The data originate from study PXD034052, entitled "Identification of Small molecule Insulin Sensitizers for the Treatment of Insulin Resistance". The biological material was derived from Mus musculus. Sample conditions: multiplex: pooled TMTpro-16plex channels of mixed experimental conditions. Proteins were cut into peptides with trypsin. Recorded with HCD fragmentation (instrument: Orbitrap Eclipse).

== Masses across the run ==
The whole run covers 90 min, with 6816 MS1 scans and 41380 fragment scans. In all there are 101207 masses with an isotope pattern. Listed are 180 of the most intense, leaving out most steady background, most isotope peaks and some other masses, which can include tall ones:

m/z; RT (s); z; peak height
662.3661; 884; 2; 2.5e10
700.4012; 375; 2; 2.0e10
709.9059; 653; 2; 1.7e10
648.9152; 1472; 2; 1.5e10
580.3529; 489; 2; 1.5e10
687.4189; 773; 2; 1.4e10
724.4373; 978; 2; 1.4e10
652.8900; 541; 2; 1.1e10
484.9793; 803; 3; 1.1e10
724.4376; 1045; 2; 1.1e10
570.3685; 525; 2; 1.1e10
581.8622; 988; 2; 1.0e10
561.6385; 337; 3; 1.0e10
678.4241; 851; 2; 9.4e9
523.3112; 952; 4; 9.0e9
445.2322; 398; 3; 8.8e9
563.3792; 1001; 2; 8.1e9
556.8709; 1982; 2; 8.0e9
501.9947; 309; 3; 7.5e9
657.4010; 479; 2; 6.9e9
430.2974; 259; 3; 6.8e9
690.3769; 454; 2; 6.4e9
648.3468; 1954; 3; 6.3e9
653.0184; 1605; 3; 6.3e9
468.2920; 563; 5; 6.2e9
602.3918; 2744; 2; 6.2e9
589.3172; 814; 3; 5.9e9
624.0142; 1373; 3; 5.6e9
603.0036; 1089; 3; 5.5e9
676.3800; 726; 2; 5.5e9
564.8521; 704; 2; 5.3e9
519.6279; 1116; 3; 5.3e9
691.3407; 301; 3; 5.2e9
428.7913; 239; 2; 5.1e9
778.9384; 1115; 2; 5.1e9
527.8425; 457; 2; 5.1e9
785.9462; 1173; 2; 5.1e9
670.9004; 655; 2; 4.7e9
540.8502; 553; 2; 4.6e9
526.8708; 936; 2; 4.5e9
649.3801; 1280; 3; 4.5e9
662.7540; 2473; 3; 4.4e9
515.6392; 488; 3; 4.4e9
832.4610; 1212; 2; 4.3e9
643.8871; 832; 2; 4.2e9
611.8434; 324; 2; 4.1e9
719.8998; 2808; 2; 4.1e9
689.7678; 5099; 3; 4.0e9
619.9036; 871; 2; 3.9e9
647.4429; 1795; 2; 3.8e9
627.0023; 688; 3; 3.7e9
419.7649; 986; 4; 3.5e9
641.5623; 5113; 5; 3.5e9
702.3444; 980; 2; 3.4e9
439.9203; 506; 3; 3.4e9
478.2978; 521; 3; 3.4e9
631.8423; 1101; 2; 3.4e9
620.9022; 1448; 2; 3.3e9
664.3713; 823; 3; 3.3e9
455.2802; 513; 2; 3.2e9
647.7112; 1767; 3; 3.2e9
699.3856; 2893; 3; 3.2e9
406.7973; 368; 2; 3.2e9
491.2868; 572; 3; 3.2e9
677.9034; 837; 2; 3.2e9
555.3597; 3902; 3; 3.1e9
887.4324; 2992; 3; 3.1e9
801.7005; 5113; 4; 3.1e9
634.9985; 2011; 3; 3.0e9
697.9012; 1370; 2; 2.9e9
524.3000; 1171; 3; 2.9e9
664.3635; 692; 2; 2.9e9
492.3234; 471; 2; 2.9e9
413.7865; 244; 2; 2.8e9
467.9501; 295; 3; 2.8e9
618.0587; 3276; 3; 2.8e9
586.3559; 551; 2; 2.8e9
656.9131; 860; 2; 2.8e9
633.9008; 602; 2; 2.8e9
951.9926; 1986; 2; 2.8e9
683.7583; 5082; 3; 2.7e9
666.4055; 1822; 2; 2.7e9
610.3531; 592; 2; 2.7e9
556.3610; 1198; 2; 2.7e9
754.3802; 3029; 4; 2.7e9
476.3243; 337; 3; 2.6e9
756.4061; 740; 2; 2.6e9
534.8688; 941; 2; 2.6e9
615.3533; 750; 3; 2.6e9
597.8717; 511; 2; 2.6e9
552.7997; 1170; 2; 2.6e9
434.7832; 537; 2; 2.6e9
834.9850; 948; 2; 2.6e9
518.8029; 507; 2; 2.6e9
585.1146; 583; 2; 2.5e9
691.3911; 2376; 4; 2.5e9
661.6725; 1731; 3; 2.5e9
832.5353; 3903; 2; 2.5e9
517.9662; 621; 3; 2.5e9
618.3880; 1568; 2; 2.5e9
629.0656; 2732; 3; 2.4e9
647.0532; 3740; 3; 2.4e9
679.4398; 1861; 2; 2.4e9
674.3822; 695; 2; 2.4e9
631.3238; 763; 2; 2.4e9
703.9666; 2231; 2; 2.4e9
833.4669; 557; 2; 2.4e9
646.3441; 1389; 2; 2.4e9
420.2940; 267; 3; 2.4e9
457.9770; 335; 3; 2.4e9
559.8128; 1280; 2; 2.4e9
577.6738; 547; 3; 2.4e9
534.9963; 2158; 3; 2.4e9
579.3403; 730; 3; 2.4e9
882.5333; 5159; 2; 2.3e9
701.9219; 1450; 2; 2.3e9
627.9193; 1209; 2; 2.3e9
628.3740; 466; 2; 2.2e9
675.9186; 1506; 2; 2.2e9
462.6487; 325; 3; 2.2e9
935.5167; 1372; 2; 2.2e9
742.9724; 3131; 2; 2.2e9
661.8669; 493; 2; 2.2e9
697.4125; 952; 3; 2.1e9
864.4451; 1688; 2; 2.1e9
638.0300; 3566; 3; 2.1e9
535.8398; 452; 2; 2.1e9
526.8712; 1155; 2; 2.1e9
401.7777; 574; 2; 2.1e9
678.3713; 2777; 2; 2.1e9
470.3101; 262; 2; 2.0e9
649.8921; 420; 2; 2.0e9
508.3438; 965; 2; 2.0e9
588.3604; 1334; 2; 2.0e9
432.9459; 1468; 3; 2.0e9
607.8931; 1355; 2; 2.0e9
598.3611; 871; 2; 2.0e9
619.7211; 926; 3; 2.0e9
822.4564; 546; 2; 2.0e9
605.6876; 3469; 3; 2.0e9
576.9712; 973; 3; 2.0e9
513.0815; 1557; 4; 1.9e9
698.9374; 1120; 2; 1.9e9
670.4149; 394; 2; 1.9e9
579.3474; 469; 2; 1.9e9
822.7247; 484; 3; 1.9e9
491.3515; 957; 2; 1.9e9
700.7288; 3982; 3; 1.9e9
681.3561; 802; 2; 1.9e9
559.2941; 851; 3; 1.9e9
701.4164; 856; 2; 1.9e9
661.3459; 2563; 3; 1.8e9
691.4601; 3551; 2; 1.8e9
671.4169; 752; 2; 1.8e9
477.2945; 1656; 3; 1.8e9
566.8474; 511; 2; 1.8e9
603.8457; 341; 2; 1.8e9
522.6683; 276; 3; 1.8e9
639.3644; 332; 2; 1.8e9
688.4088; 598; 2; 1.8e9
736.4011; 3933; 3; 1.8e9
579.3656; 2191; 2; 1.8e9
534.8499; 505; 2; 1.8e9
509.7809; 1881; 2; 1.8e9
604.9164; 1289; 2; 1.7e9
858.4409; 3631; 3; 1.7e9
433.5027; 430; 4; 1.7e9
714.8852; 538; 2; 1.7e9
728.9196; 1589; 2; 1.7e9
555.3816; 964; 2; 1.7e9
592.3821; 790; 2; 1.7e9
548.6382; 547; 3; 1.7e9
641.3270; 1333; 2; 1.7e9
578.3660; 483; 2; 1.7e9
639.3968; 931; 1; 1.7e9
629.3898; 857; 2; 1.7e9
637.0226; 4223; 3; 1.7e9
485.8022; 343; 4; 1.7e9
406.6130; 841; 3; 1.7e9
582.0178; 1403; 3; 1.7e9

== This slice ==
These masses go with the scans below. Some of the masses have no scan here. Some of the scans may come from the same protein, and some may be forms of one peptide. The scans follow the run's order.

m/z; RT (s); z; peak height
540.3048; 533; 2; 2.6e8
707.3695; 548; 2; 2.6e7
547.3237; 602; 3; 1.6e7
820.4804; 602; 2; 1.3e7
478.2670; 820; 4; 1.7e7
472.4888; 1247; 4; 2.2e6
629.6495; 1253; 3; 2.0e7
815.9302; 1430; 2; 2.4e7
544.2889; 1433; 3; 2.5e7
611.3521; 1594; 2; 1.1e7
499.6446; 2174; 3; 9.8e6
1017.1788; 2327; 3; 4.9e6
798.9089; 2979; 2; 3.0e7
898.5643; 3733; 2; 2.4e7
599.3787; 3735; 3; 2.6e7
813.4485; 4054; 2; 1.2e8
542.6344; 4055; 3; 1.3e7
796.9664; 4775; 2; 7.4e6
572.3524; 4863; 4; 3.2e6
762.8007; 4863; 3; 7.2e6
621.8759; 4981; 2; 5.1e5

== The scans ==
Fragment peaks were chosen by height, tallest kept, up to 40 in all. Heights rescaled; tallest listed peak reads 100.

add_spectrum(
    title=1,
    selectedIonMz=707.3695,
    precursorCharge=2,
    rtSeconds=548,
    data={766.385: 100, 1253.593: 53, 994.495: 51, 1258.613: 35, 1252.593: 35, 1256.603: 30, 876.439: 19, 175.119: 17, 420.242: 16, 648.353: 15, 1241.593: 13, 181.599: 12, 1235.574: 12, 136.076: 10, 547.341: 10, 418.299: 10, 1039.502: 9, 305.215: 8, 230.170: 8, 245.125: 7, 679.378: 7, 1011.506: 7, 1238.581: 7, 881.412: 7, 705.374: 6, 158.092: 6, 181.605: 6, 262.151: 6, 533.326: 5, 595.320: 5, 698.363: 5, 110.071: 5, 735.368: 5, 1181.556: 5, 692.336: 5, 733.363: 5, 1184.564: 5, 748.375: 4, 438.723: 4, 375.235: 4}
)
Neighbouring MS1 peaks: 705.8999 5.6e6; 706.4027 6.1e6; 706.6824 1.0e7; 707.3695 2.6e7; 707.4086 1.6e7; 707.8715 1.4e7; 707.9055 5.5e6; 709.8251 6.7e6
Peptide candidates: {"[+304.2071]-DLDGNGYISR": 0.99}
Matched peaks: y(1) (175.119) | y(2) (262.151) | y(3) (375.235) | y(5) (595.320) | y(7) (766.385) | y(8) (881.412) | y(9) (994.495) | b(1) (420.242) | b(2) (533.326) | b(3) (648.353) | b(4) (705.374) | b(6) (876.439) | b(7) (1039.502) | y(1)-NH3 (158.092) | y(2)-NH3 (245.125) | y(6)-NH3 (692.336) | y(7)-H2O (748.375) | a(7) (1011.506) | p-H2O²⁺ (698.363) | Imm-Y (136.076) | cleaved tag (305.215)

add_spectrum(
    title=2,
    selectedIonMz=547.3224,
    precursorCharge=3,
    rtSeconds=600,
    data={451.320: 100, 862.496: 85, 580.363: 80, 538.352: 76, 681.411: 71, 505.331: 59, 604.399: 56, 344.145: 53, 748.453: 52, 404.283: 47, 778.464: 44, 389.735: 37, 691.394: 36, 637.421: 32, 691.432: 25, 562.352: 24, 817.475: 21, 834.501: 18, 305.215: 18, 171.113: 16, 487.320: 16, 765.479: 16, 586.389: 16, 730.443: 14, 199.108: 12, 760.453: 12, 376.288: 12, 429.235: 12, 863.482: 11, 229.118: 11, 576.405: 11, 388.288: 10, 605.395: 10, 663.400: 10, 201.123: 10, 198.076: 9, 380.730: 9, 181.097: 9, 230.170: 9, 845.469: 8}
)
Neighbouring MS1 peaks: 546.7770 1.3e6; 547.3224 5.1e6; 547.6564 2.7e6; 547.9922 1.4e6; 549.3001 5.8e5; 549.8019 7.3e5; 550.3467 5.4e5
Peptide candidates: {"[+304.2071]-VTVSGNPTEK[+304.2071]": 0.99}
Matched peaks: y(1) (451.320) | y(2) (580.363) | y(3) (681.411) | y(4) (778.464) | y(4)²⁺ (389.735) | b(1) (404.283) | b(2) (505.331) | b(3) (604.399) | b(4) (691.432) | b(5) (748.453) | b(6) (862.496) | y(2)-H2O (562.352) | y(3)-H2O (663.400) | y(4)-H2O (760.453) | y(4)-H2O²⁺ (380.730) | b(2)-H2O (487.320) | b(3)-H2O (586.389) | b(5)-H2O (730.443) | b(6)-NH3 (845.469) | a(1) (376.288) | a(3) (576.405) | a(6) (834.501) | internal PT-CO (171.113) | internal PT-H2O (181.097) | internal PT (199.108) | internal TV (201.123) | cleaved tag (305.215)

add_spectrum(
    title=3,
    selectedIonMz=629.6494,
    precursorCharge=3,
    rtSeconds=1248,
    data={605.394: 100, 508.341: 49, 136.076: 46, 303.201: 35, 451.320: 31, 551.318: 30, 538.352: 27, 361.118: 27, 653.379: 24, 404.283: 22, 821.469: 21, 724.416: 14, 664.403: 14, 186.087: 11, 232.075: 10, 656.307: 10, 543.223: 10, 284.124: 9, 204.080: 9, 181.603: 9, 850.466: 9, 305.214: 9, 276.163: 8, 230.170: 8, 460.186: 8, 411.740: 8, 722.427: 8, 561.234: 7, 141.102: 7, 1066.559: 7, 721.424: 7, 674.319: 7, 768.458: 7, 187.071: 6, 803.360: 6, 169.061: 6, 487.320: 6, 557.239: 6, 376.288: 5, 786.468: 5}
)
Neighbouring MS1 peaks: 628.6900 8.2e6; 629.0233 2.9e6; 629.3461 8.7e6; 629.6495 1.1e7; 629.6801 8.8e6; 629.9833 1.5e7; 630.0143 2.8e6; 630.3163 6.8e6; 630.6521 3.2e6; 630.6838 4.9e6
Peptide candidates: {"C[+57.0215]AEVTLEGQMYPGK[+304.2071]": 0.99}
Matched peaks: y(1) (451.320) | y(2) (508.341) | y(3) (605.394) | y(3)²⁺ (303.201) | y(4) (768.458) | b(2) (232.075) | b(3) (361.118) | b(4) (460.186) | b(5) (561.234) | b(6) (674.319) | b(7) (803.360) | b(5)-H2O (543.223) | b(6)-H2O (656.307) | a(2) (204.080) | internal EG-H2O (169.061) | internal GQ (186.087) | internal EG (187.071) | Imm-Y (136.076) | cleaved tag (305.214)

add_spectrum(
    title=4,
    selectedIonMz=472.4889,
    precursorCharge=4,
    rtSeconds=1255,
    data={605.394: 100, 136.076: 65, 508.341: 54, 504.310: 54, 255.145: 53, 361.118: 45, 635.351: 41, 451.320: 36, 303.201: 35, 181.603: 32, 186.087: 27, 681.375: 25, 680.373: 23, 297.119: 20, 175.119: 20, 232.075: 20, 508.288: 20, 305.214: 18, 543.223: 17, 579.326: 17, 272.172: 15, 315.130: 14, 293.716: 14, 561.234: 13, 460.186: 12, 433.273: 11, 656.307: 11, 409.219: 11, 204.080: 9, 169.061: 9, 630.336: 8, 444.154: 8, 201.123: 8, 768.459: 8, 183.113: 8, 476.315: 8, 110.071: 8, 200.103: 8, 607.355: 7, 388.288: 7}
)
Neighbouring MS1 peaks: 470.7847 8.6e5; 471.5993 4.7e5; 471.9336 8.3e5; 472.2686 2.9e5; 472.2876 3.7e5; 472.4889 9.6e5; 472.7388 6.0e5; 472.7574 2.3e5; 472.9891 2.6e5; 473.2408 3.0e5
Same neutral mass as scan 3, at another charge and at about the same time. Shared peaks include scan 3's b(3), b(4), b(5), y(1), y(2), y(3), y(3)²⁺ and y(4).
Peptide candidates: {"C[+57.0215]AEVTLEGQMYPGK[+304.2071]": 0.99}
Matched peaks: y(1) (451.320) | y(2) (508.341) | y(3) (605.394) | y(3)²⁺ (303.201) | y(4) (768.459) | b(2) (232.075) | b(3) (361.118) | b(4) (460.186) | b(5) (561.234) | b(5)-H2O (543.223) | b(6)-H2O (656.307) | a(2) (204.080) | internal VT-H2O (183.113) | internal GQ (186.087) | internal VT (201.123) | internal EGQ-H2O (297.119) | internal EGQ (315.130) | Imm-Y (136.076) | cleaved tag (305.214)

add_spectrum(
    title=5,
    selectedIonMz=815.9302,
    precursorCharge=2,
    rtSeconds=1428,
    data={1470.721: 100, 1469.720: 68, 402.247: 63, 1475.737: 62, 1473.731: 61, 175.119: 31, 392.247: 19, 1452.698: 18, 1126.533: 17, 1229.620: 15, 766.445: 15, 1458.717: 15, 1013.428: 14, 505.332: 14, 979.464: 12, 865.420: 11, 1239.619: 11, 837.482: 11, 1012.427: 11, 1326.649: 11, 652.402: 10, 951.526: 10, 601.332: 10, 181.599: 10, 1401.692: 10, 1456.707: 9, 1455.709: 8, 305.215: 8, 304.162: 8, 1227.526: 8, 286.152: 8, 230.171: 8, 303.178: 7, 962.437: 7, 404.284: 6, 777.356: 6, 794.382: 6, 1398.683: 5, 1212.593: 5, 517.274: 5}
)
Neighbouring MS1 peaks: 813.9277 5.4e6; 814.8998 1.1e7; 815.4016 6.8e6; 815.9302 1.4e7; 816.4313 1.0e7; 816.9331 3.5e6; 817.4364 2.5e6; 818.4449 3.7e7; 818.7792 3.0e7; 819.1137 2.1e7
Peptide candidates: {"[+304.2071]-SLFNANYDVQR": 0.99}
Matched peaks: y(1) (175.119) | y(2) (303.178) | y(3) (402.247) | y(4) (517.274) | y(6) (794.382) | y(7) (865.420) | y(8) (979.464) | y(9) (1126.533) | y(10) (1239.619) | b(1) (392.247) | b(2) (505.332) | b(3) (652.402) | b(4) (766.445) | b(5) (837.482) | b(6) (951.526) | b(8) (1229.620) | y(2)-NH3 (286.152) | y(6)-NH3 (777.356) | y(8)-NH3 (962.437) | b(8)-NH3 (1212.593) | cleaved tag (305.215)

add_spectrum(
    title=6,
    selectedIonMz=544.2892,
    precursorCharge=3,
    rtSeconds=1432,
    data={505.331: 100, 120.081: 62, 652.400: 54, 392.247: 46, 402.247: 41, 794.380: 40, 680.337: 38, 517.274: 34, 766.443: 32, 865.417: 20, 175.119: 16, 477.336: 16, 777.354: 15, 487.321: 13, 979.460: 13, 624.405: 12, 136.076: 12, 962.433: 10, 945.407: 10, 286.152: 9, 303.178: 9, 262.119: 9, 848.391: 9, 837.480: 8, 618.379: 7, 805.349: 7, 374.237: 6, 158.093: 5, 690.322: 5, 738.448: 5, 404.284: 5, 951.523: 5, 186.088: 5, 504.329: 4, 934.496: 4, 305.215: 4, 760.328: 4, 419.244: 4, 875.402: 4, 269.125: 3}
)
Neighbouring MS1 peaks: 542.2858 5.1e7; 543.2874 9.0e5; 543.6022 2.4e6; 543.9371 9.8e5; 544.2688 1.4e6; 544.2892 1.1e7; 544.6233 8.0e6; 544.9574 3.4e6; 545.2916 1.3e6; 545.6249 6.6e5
Same neutral mass as scan 5, at another charge and at about the same time. The peaks in common include that scan's b(6), y(1), y(2), y(3), y(4), y(6), y(7) and y(8).
Peptide candidates: {"[+304.2071]-SLFNANYDVQR": 0.99}
Matched peaks: y(1) (175.119) | y(2) (303.178) | y(3) (402.247) | y(4) (517.274) | y(5) (680.337) | y(6) (794.380) | y(7) (865.417) | y(8) (979.460) | b(1) (392.247) | b(2) (505.331) | b(3) (652.400) | b(4) (766.443) | b(5) (837.480) | b(6) (951.523) | y(1)-NH3 (158.093) | y(2)-NH3 (286.152) | y(6)-NH3 (777.354) | y(7)-NH3 (848.391) | y(8)-NH3 (962.433) | b(2)-H2O (487.321) | b(6)-NH3 (934.496) | a(2) (477.336) | a(3) (624.405) | a(4) (738.448) | internal NA (186.088) | internal FN (262.119) | Imm-F (120.081) | Imm-Y (136.076) | cleaved tag (305.215)

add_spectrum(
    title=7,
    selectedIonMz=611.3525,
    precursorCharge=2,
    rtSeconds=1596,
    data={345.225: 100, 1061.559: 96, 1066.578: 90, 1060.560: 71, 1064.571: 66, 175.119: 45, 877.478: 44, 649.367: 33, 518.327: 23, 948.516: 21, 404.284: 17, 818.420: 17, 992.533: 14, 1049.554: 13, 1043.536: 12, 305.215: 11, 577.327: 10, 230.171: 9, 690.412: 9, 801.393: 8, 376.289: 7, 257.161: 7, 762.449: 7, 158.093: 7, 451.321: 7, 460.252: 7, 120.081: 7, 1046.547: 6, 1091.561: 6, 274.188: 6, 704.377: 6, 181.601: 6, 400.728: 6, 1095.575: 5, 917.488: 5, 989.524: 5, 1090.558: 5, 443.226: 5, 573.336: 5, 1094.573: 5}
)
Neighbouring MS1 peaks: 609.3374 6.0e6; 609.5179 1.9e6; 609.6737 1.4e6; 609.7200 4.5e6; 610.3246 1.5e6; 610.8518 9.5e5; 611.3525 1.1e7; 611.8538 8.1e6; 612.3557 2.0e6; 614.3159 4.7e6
Peptide candidates: {"[+304.2071]-VNMLDAVR": 0.99}
Matched peaks: y(1) (175.119) | y(2) (274.188) | y(3) (345.225) | y(4) (460.252) | y(5) (573.336) | y(6) (704.377) | y(7) (818.420) | b(1) (404.284) | b(2) (518.327) | b(3) (649.367) | b(4) (762.449) | b(5) (877.478) | b(6) (948.516) | y(1)-NH3 (158.093) | y(2)-NH3 (257.161) | y(4)-NH3 (443.226) | y(7)-NH3 (801.393) | a(1) (376.289) | cleaved tag (305.215)

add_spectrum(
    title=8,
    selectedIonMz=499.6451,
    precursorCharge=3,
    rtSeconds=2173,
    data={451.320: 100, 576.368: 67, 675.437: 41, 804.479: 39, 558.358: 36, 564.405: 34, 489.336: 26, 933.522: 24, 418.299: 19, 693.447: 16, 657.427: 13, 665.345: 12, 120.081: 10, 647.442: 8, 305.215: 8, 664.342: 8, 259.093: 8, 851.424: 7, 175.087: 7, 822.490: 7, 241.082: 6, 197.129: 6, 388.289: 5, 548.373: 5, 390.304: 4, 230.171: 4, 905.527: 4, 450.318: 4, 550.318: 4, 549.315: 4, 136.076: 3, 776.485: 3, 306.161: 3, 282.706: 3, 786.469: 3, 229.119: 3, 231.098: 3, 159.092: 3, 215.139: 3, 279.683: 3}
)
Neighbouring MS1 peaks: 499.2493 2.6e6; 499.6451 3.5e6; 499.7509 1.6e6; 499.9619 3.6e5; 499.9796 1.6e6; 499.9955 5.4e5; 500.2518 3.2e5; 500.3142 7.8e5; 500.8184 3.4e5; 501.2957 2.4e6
Peptide candidates: {"[+304.2071]-LASVEELK[+304.2071]": 0.99}
Matched peaks: y(1) (451.320) | y(2) (564.405) | y(2)²⁺ (282.706) | y(3) (693.447) | y(4) (822.490) | b(1) (418.299) | b(2) (489.336) | b(3) (576.368) | b(4) (675.437) | b(5) (804.479) | b(6) (933.522) | b(3)-H2O (558.358) | b(4)-H2O (657.427) | b(5)-H2O (786.469) | a(1) (390.304) | a(3) (548.373) | a(4) (647.442) | a(5) (776.485) | a(6) (905.527) | internal VE (229.119) | internal EE-CO (231.098) | internal EE-H2O (241.082) | internal EE (259.093) | cleaved tag (305.215)

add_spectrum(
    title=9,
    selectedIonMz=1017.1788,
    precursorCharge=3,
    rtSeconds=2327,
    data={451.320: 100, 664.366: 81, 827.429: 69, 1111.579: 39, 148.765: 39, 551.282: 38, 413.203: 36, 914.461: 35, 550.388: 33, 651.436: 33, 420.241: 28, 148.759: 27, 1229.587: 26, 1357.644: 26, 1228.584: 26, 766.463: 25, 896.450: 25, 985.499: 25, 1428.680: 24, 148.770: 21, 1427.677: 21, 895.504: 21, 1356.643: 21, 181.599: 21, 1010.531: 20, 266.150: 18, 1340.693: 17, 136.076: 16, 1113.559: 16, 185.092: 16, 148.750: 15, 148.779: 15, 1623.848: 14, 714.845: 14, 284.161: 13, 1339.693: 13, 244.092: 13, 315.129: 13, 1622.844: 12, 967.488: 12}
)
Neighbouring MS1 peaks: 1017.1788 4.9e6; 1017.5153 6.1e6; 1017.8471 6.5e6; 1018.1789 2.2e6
Peptide candidates: {"[+304.2071]-DMLYSAQDQAPSVEVTDEDTVK[+304.2071]": 0.99}
Matched peaks: y(1) (451.320) | y(2) (550.388) | y(3) (651.436) | y(4) (766.463) | y(5) (895.504) | y(6) (1010.531) | y(7) (1111.579) | y(9) (1339.693) | y(12) (1622.844) | b(1) (420.241) | b(2) (551.282) | b(3) (664.366) | b(4) (827.429) | b(5) (914.461) | b(6) (985.499) | b(7) (1113.559) | b(8) (1228.584) | b(9) (1356.643) | b(10) (1427.677) | b(5)-H2O (896.450) | b(6)-H2O (967.488) | internal PS (185.092) | internal QD (244.092) | internal PSV-H2O (266.150) | internal PSV (284.161) | internal AQD (315.129) | internal PSVE (413.203) | Imm-Y (136.076) | b(8)+i (1229.587) | y(9)+i (1340.693) | b(9)+i (1357.644) | b(10)+i (1428.680) | y(12)+i (1623.848)

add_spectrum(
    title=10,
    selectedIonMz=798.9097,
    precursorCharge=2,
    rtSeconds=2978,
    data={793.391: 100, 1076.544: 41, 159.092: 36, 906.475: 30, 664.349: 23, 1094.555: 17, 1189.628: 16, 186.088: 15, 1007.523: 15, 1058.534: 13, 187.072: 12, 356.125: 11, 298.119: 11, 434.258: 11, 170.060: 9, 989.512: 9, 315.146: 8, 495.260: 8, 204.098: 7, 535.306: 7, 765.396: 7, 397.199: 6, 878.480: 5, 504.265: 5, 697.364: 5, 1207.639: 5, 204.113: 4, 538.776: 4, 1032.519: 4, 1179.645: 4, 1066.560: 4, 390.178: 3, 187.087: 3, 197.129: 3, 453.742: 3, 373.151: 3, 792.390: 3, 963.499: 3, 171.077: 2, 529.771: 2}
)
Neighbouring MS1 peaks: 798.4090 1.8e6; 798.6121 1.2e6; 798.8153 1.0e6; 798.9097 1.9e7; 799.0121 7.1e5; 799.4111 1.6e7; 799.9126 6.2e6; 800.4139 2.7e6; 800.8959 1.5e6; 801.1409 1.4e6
Peptide candidates: {"[+304.2071]-ETEEITSLWQG": 0.99}
Matched peaks: y(2) (204.098) | y(3) (390.178) | b(1) (434.258) | b(2) (535.306) | b(3) (664.349) | b(4) (793.391) | b(5) (906.475) | b(6) (1007.523) | b(7) (1094.555) | b(8) (1207.639) | y(2)-H2O (186.088) | y(2)-NH3 (187.072) | y(3)-NH3 (373.151) | b(6)-H2O (989.512) | b(7)-H2O (1076.544) | b(8)-H2O (1189.628) | a(4) (765.396) | a(5) (878.480) | a(7) (1066.560) | a(8) (1179.645) | internal WQ (315.146) | Imm-W (159.092)

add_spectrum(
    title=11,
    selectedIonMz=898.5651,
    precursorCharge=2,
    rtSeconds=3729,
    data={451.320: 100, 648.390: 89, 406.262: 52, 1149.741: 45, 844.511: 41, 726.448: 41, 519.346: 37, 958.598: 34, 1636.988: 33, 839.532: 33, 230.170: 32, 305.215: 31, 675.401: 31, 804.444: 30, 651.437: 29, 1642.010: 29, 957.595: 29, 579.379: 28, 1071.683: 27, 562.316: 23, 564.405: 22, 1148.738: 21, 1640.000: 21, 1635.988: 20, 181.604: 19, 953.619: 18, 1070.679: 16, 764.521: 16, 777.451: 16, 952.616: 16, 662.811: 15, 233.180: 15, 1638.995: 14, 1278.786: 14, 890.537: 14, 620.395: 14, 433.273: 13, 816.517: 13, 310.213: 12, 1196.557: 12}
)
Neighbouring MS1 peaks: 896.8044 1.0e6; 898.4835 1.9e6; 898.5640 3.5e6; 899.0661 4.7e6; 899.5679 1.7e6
Peptide candidates: {"[+304.2071]-TIEPVILFQK[+304.2071]": 0.99}
Matched peaks: y(1) (451.320) | y(2) (579.379) | y(3) (726.448) | y(4) (839.532) | y(5) (952.616) | y(7) (1148.738) | b(1) (406.262) | b(2) (519.346) | b(3) (648.390) | b(5) (844.511) | b(6) (957.595) | b(7) (1070.679) | a(3) (620.395) | a(5) (816.517) | internal PVI (310.213) | cleaved tag (305.215) | y(5)+i (953.619) | b(6)+i (958.598)

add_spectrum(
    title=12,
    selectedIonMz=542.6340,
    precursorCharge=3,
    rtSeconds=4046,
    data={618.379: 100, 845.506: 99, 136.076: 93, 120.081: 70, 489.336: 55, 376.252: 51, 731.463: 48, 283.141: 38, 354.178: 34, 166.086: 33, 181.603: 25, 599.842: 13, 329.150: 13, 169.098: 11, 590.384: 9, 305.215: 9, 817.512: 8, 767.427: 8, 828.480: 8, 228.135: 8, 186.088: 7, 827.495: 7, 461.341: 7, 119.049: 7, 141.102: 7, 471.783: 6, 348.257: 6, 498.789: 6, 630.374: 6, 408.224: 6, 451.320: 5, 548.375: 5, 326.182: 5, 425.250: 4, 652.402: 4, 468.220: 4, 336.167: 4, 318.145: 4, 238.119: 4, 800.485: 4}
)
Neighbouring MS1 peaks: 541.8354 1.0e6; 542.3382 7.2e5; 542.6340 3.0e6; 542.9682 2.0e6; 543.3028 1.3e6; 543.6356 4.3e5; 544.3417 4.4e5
Peptide candidates: {"[+304.2071]-AIELNPANAVYF": 0.99}
Matched peaks: y(1) (166.086) | y(2) (329.150) | b(1) (376.252) | b(2) (489.336) | b(3) (618.379) | b(4) (731.463) | b(5) (845.506) | b(5)-H2O (827.495) | b(5)-NH3 (828.480) | a(1) (348.257) | a(2) (461.341) | a(3) (590.384) | a(5) (817.512) | internal PA-CO (141.102) | internal PA (169.098) | internal AN (186.088) | internal LN (228.135) | internal NPA (283.141) | internal PANA (354.178) | Imm-F (120.081) | Imm-Y (136.076) | cleaved tag (305.215)

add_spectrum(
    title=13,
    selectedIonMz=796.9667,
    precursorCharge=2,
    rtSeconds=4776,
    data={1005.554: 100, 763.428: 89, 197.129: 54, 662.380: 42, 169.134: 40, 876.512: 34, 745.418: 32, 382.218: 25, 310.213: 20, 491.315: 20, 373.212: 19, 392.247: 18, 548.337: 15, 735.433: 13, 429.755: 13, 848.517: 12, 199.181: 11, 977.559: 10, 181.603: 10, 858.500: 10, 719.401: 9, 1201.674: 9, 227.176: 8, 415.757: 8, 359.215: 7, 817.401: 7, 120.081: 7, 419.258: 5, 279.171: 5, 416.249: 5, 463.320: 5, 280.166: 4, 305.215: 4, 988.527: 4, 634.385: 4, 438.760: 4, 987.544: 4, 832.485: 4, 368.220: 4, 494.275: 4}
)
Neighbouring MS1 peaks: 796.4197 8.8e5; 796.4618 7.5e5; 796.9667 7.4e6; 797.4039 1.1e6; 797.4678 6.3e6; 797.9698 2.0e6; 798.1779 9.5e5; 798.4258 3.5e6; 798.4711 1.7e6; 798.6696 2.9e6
Peptide candidates: {"[+304.2071]-SVGNTIEPVILF": 0.99}
Matched peaks: y(2) (279.171) | b(1) (392.247) | b(2) (491.315) | b(3) (548.337) | b(4) (662.380) | b(5) (763.428) | b(6) (876.512) | b(7) (1005.554) | b(9) (1201.674) | b(5)-H2O (745.418) | b(6)-H2O (858.500) | b(7)-H2O (987.544) | b(7)-NH3 (988.527) | a(2) (463.320) | a(4) (634.385) | a(5) (735.433) | a(6) (848.517) | a(7) (977.559) | internal PV-CO (169.134) | internal PV (197.129) | internal IL-CO (199.181) | internal IL (227.176) | internal PVI (310.213) | Imm-F (120.081) | cleaved tag (305.215)

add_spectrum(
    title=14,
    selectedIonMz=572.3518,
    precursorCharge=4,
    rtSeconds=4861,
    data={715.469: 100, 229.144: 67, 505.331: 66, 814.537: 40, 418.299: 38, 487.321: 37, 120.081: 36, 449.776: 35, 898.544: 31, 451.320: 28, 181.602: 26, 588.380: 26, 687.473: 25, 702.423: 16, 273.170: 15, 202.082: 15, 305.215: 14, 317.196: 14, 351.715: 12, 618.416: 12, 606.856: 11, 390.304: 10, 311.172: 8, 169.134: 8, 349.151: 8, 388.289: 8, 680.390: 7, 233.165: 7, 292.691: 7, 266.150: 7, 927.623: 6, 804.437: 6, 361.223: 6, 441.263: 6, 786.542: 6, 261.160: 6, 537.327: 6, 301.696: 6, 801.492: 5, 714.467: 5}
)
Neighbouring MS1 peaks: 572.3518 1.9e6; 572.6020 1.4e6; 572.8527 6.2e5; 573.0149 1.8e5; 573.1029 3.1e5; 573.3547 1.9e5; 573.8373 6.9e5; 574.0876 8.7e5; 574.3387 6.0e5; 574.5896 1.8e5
Peptide candidates: {"[+304.2071]-ISPLVLFSNLPVNHK[+304.2071]": 0.99}
Matched peaks: y(1) (451.320) | y(2) (588.380) | y(3) (702.423) | y(3)²⁺ (351.715) | y(4) (801.492) | y(5) (898.544) | y(5)²⁺ (449.776) | y(8)²⁺ (606.856) | y(9)²⁺ (680.390) | b(1) (418.299) | b(2) (505.331) | b(4) (715.469) | b(5) (814.537) | b(6) (927.623) | y(5)-NH3²⁺ (441.263) | b(2)-H2O (487.321) | a(1) (390.304) | a(4) (687.473) | a(5) (786.542) | internal SN (202.082) | internal LF-CO (233.165) | internal LF (261.160) | internal PVN (311.172) | internal FSN (349.151) | Imm-F (120.081) | cleaved tag (305.215)

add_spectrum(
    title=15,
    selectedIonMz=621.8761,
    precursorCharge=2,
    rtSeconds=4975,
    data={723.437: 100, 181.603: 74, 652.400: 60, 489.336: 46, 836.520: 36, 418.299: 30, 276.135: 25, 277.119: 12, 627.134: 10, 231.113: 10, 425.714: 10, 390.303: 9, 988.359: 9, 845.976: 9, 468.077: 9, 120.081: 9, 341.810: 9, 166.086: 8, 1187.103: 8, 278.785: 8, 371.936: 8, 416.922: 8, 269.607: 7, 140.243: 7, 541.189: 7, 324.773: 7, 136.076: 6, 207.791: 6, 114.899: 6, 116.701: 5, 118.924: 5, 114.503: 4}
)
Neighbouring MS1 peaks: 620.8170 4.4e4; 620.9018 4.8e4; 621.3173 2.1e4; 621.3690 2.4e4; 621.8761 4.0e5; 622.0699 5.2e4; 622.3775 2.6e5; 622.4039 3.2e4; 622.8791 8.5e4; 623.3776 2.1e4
Peptide candidates: {"[+304.2071]-LAYAIIQF": 0.99}
Matched peaks: y(1) (166.086) | b(1) (418.299) | b(2) (489.336) | b(3) (652.400) | b(4) (723.437) | b(5) (836.520) | y(2)-H2O (276.135) | y(2)-NH3 (277.119) | a(1) (390.303) | Imm-F (120.081) | Imm-Y (136.076)

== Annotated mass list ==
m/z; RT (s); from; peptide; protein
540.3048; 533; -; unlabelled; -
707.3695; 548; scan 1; [+304.2071]-DLDGNGYISR; Hpcal1 (or a close relative)
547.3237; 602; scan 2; [+304.2071]-VTVSGNPTEK[+304.2071]; Mesd
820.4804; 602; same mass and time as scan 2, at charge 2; [+304.2071]-VTVSGNPTEK[+304.2071]; Mesd
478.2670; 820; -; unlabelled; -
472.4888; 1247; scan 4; C[+57.0215]AEVTLEGQMYPGK[+304.2071]; Mesd
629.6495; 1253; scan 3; C[+57.0215]AEVTLEGQMYPGK[+304.2071]; Mesd
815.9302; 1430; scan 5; [+304.2071]-SLFNANYDVQR; Mesd
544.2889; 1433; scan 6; [+304.2071]-SLFNANYDVQR; Mesd
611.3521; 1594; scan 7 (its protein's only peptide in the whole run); [+304.2071]-VNMLDAVR; Cavin2 (rests on one peptide)
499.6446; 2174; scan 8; [+304.2071]-LASVEELK[+304.2071]; Pdha1
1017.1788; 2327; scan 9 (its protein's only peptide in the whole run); [+304.2071]-DMLYSAQDQAPSVEVTDEDTVK[+304.2071]; Xpr1 (rests on one peptide)
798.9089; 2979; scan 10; [+304.2071]-ETEEITSLWQG; Mesd
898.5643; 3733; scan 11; [+304.2071]-TIEPVILFQK[+304.2071]; Map1b
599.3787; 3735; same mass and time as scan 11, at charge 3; [+304.2071]-TIEPVILFQK[+304.2071]; Map1b
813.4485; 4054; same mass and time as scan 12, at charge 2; [+304.2071]-AIELNPANAVYF; Sgta
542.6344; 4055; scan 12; [+304.2071]-AIELNPANAVYF; Sgta
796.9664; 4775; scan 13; [+304.2071]-SVGNTIEPVILF; Map1b
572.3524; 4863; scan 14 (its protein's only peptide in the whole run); [+304.2071]-ISPLVLFSNLPVNHK[+304.2071]; Ashwin (Q922M7) (rests on one peptide)
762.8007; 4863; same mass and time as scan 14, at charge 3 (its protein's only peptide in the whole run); [+304.2071]-ISPLVLFSNLPVNHK[+304.2071]; Ashwin (Q922M7) (rests on one peptide)
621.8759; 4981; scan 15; [+304.2071]-LAYAIIQF; Sgta

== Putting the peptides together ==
- Scans 2, 3, 4, 5, 6 and 10: 4 peptides of LRP chaperone MESD (Mesd, Q9ERE7). These scans cover residues 109-140 and 171-184 of its 224 residues.
- Scans 11 and 13: 2 peptides of Microtubule-associated protein 1B (Map1b, P14873). These scans cover residues 401-414 of its 2464 residues.
- Scans 12 and 15: 2 peptides of Small glutamine-rich tetratricopeptide repeat-containing protein alpha (Sgta, Q8BJU0). These scans cover residues 7-14 and 118-129 of its 315 residues.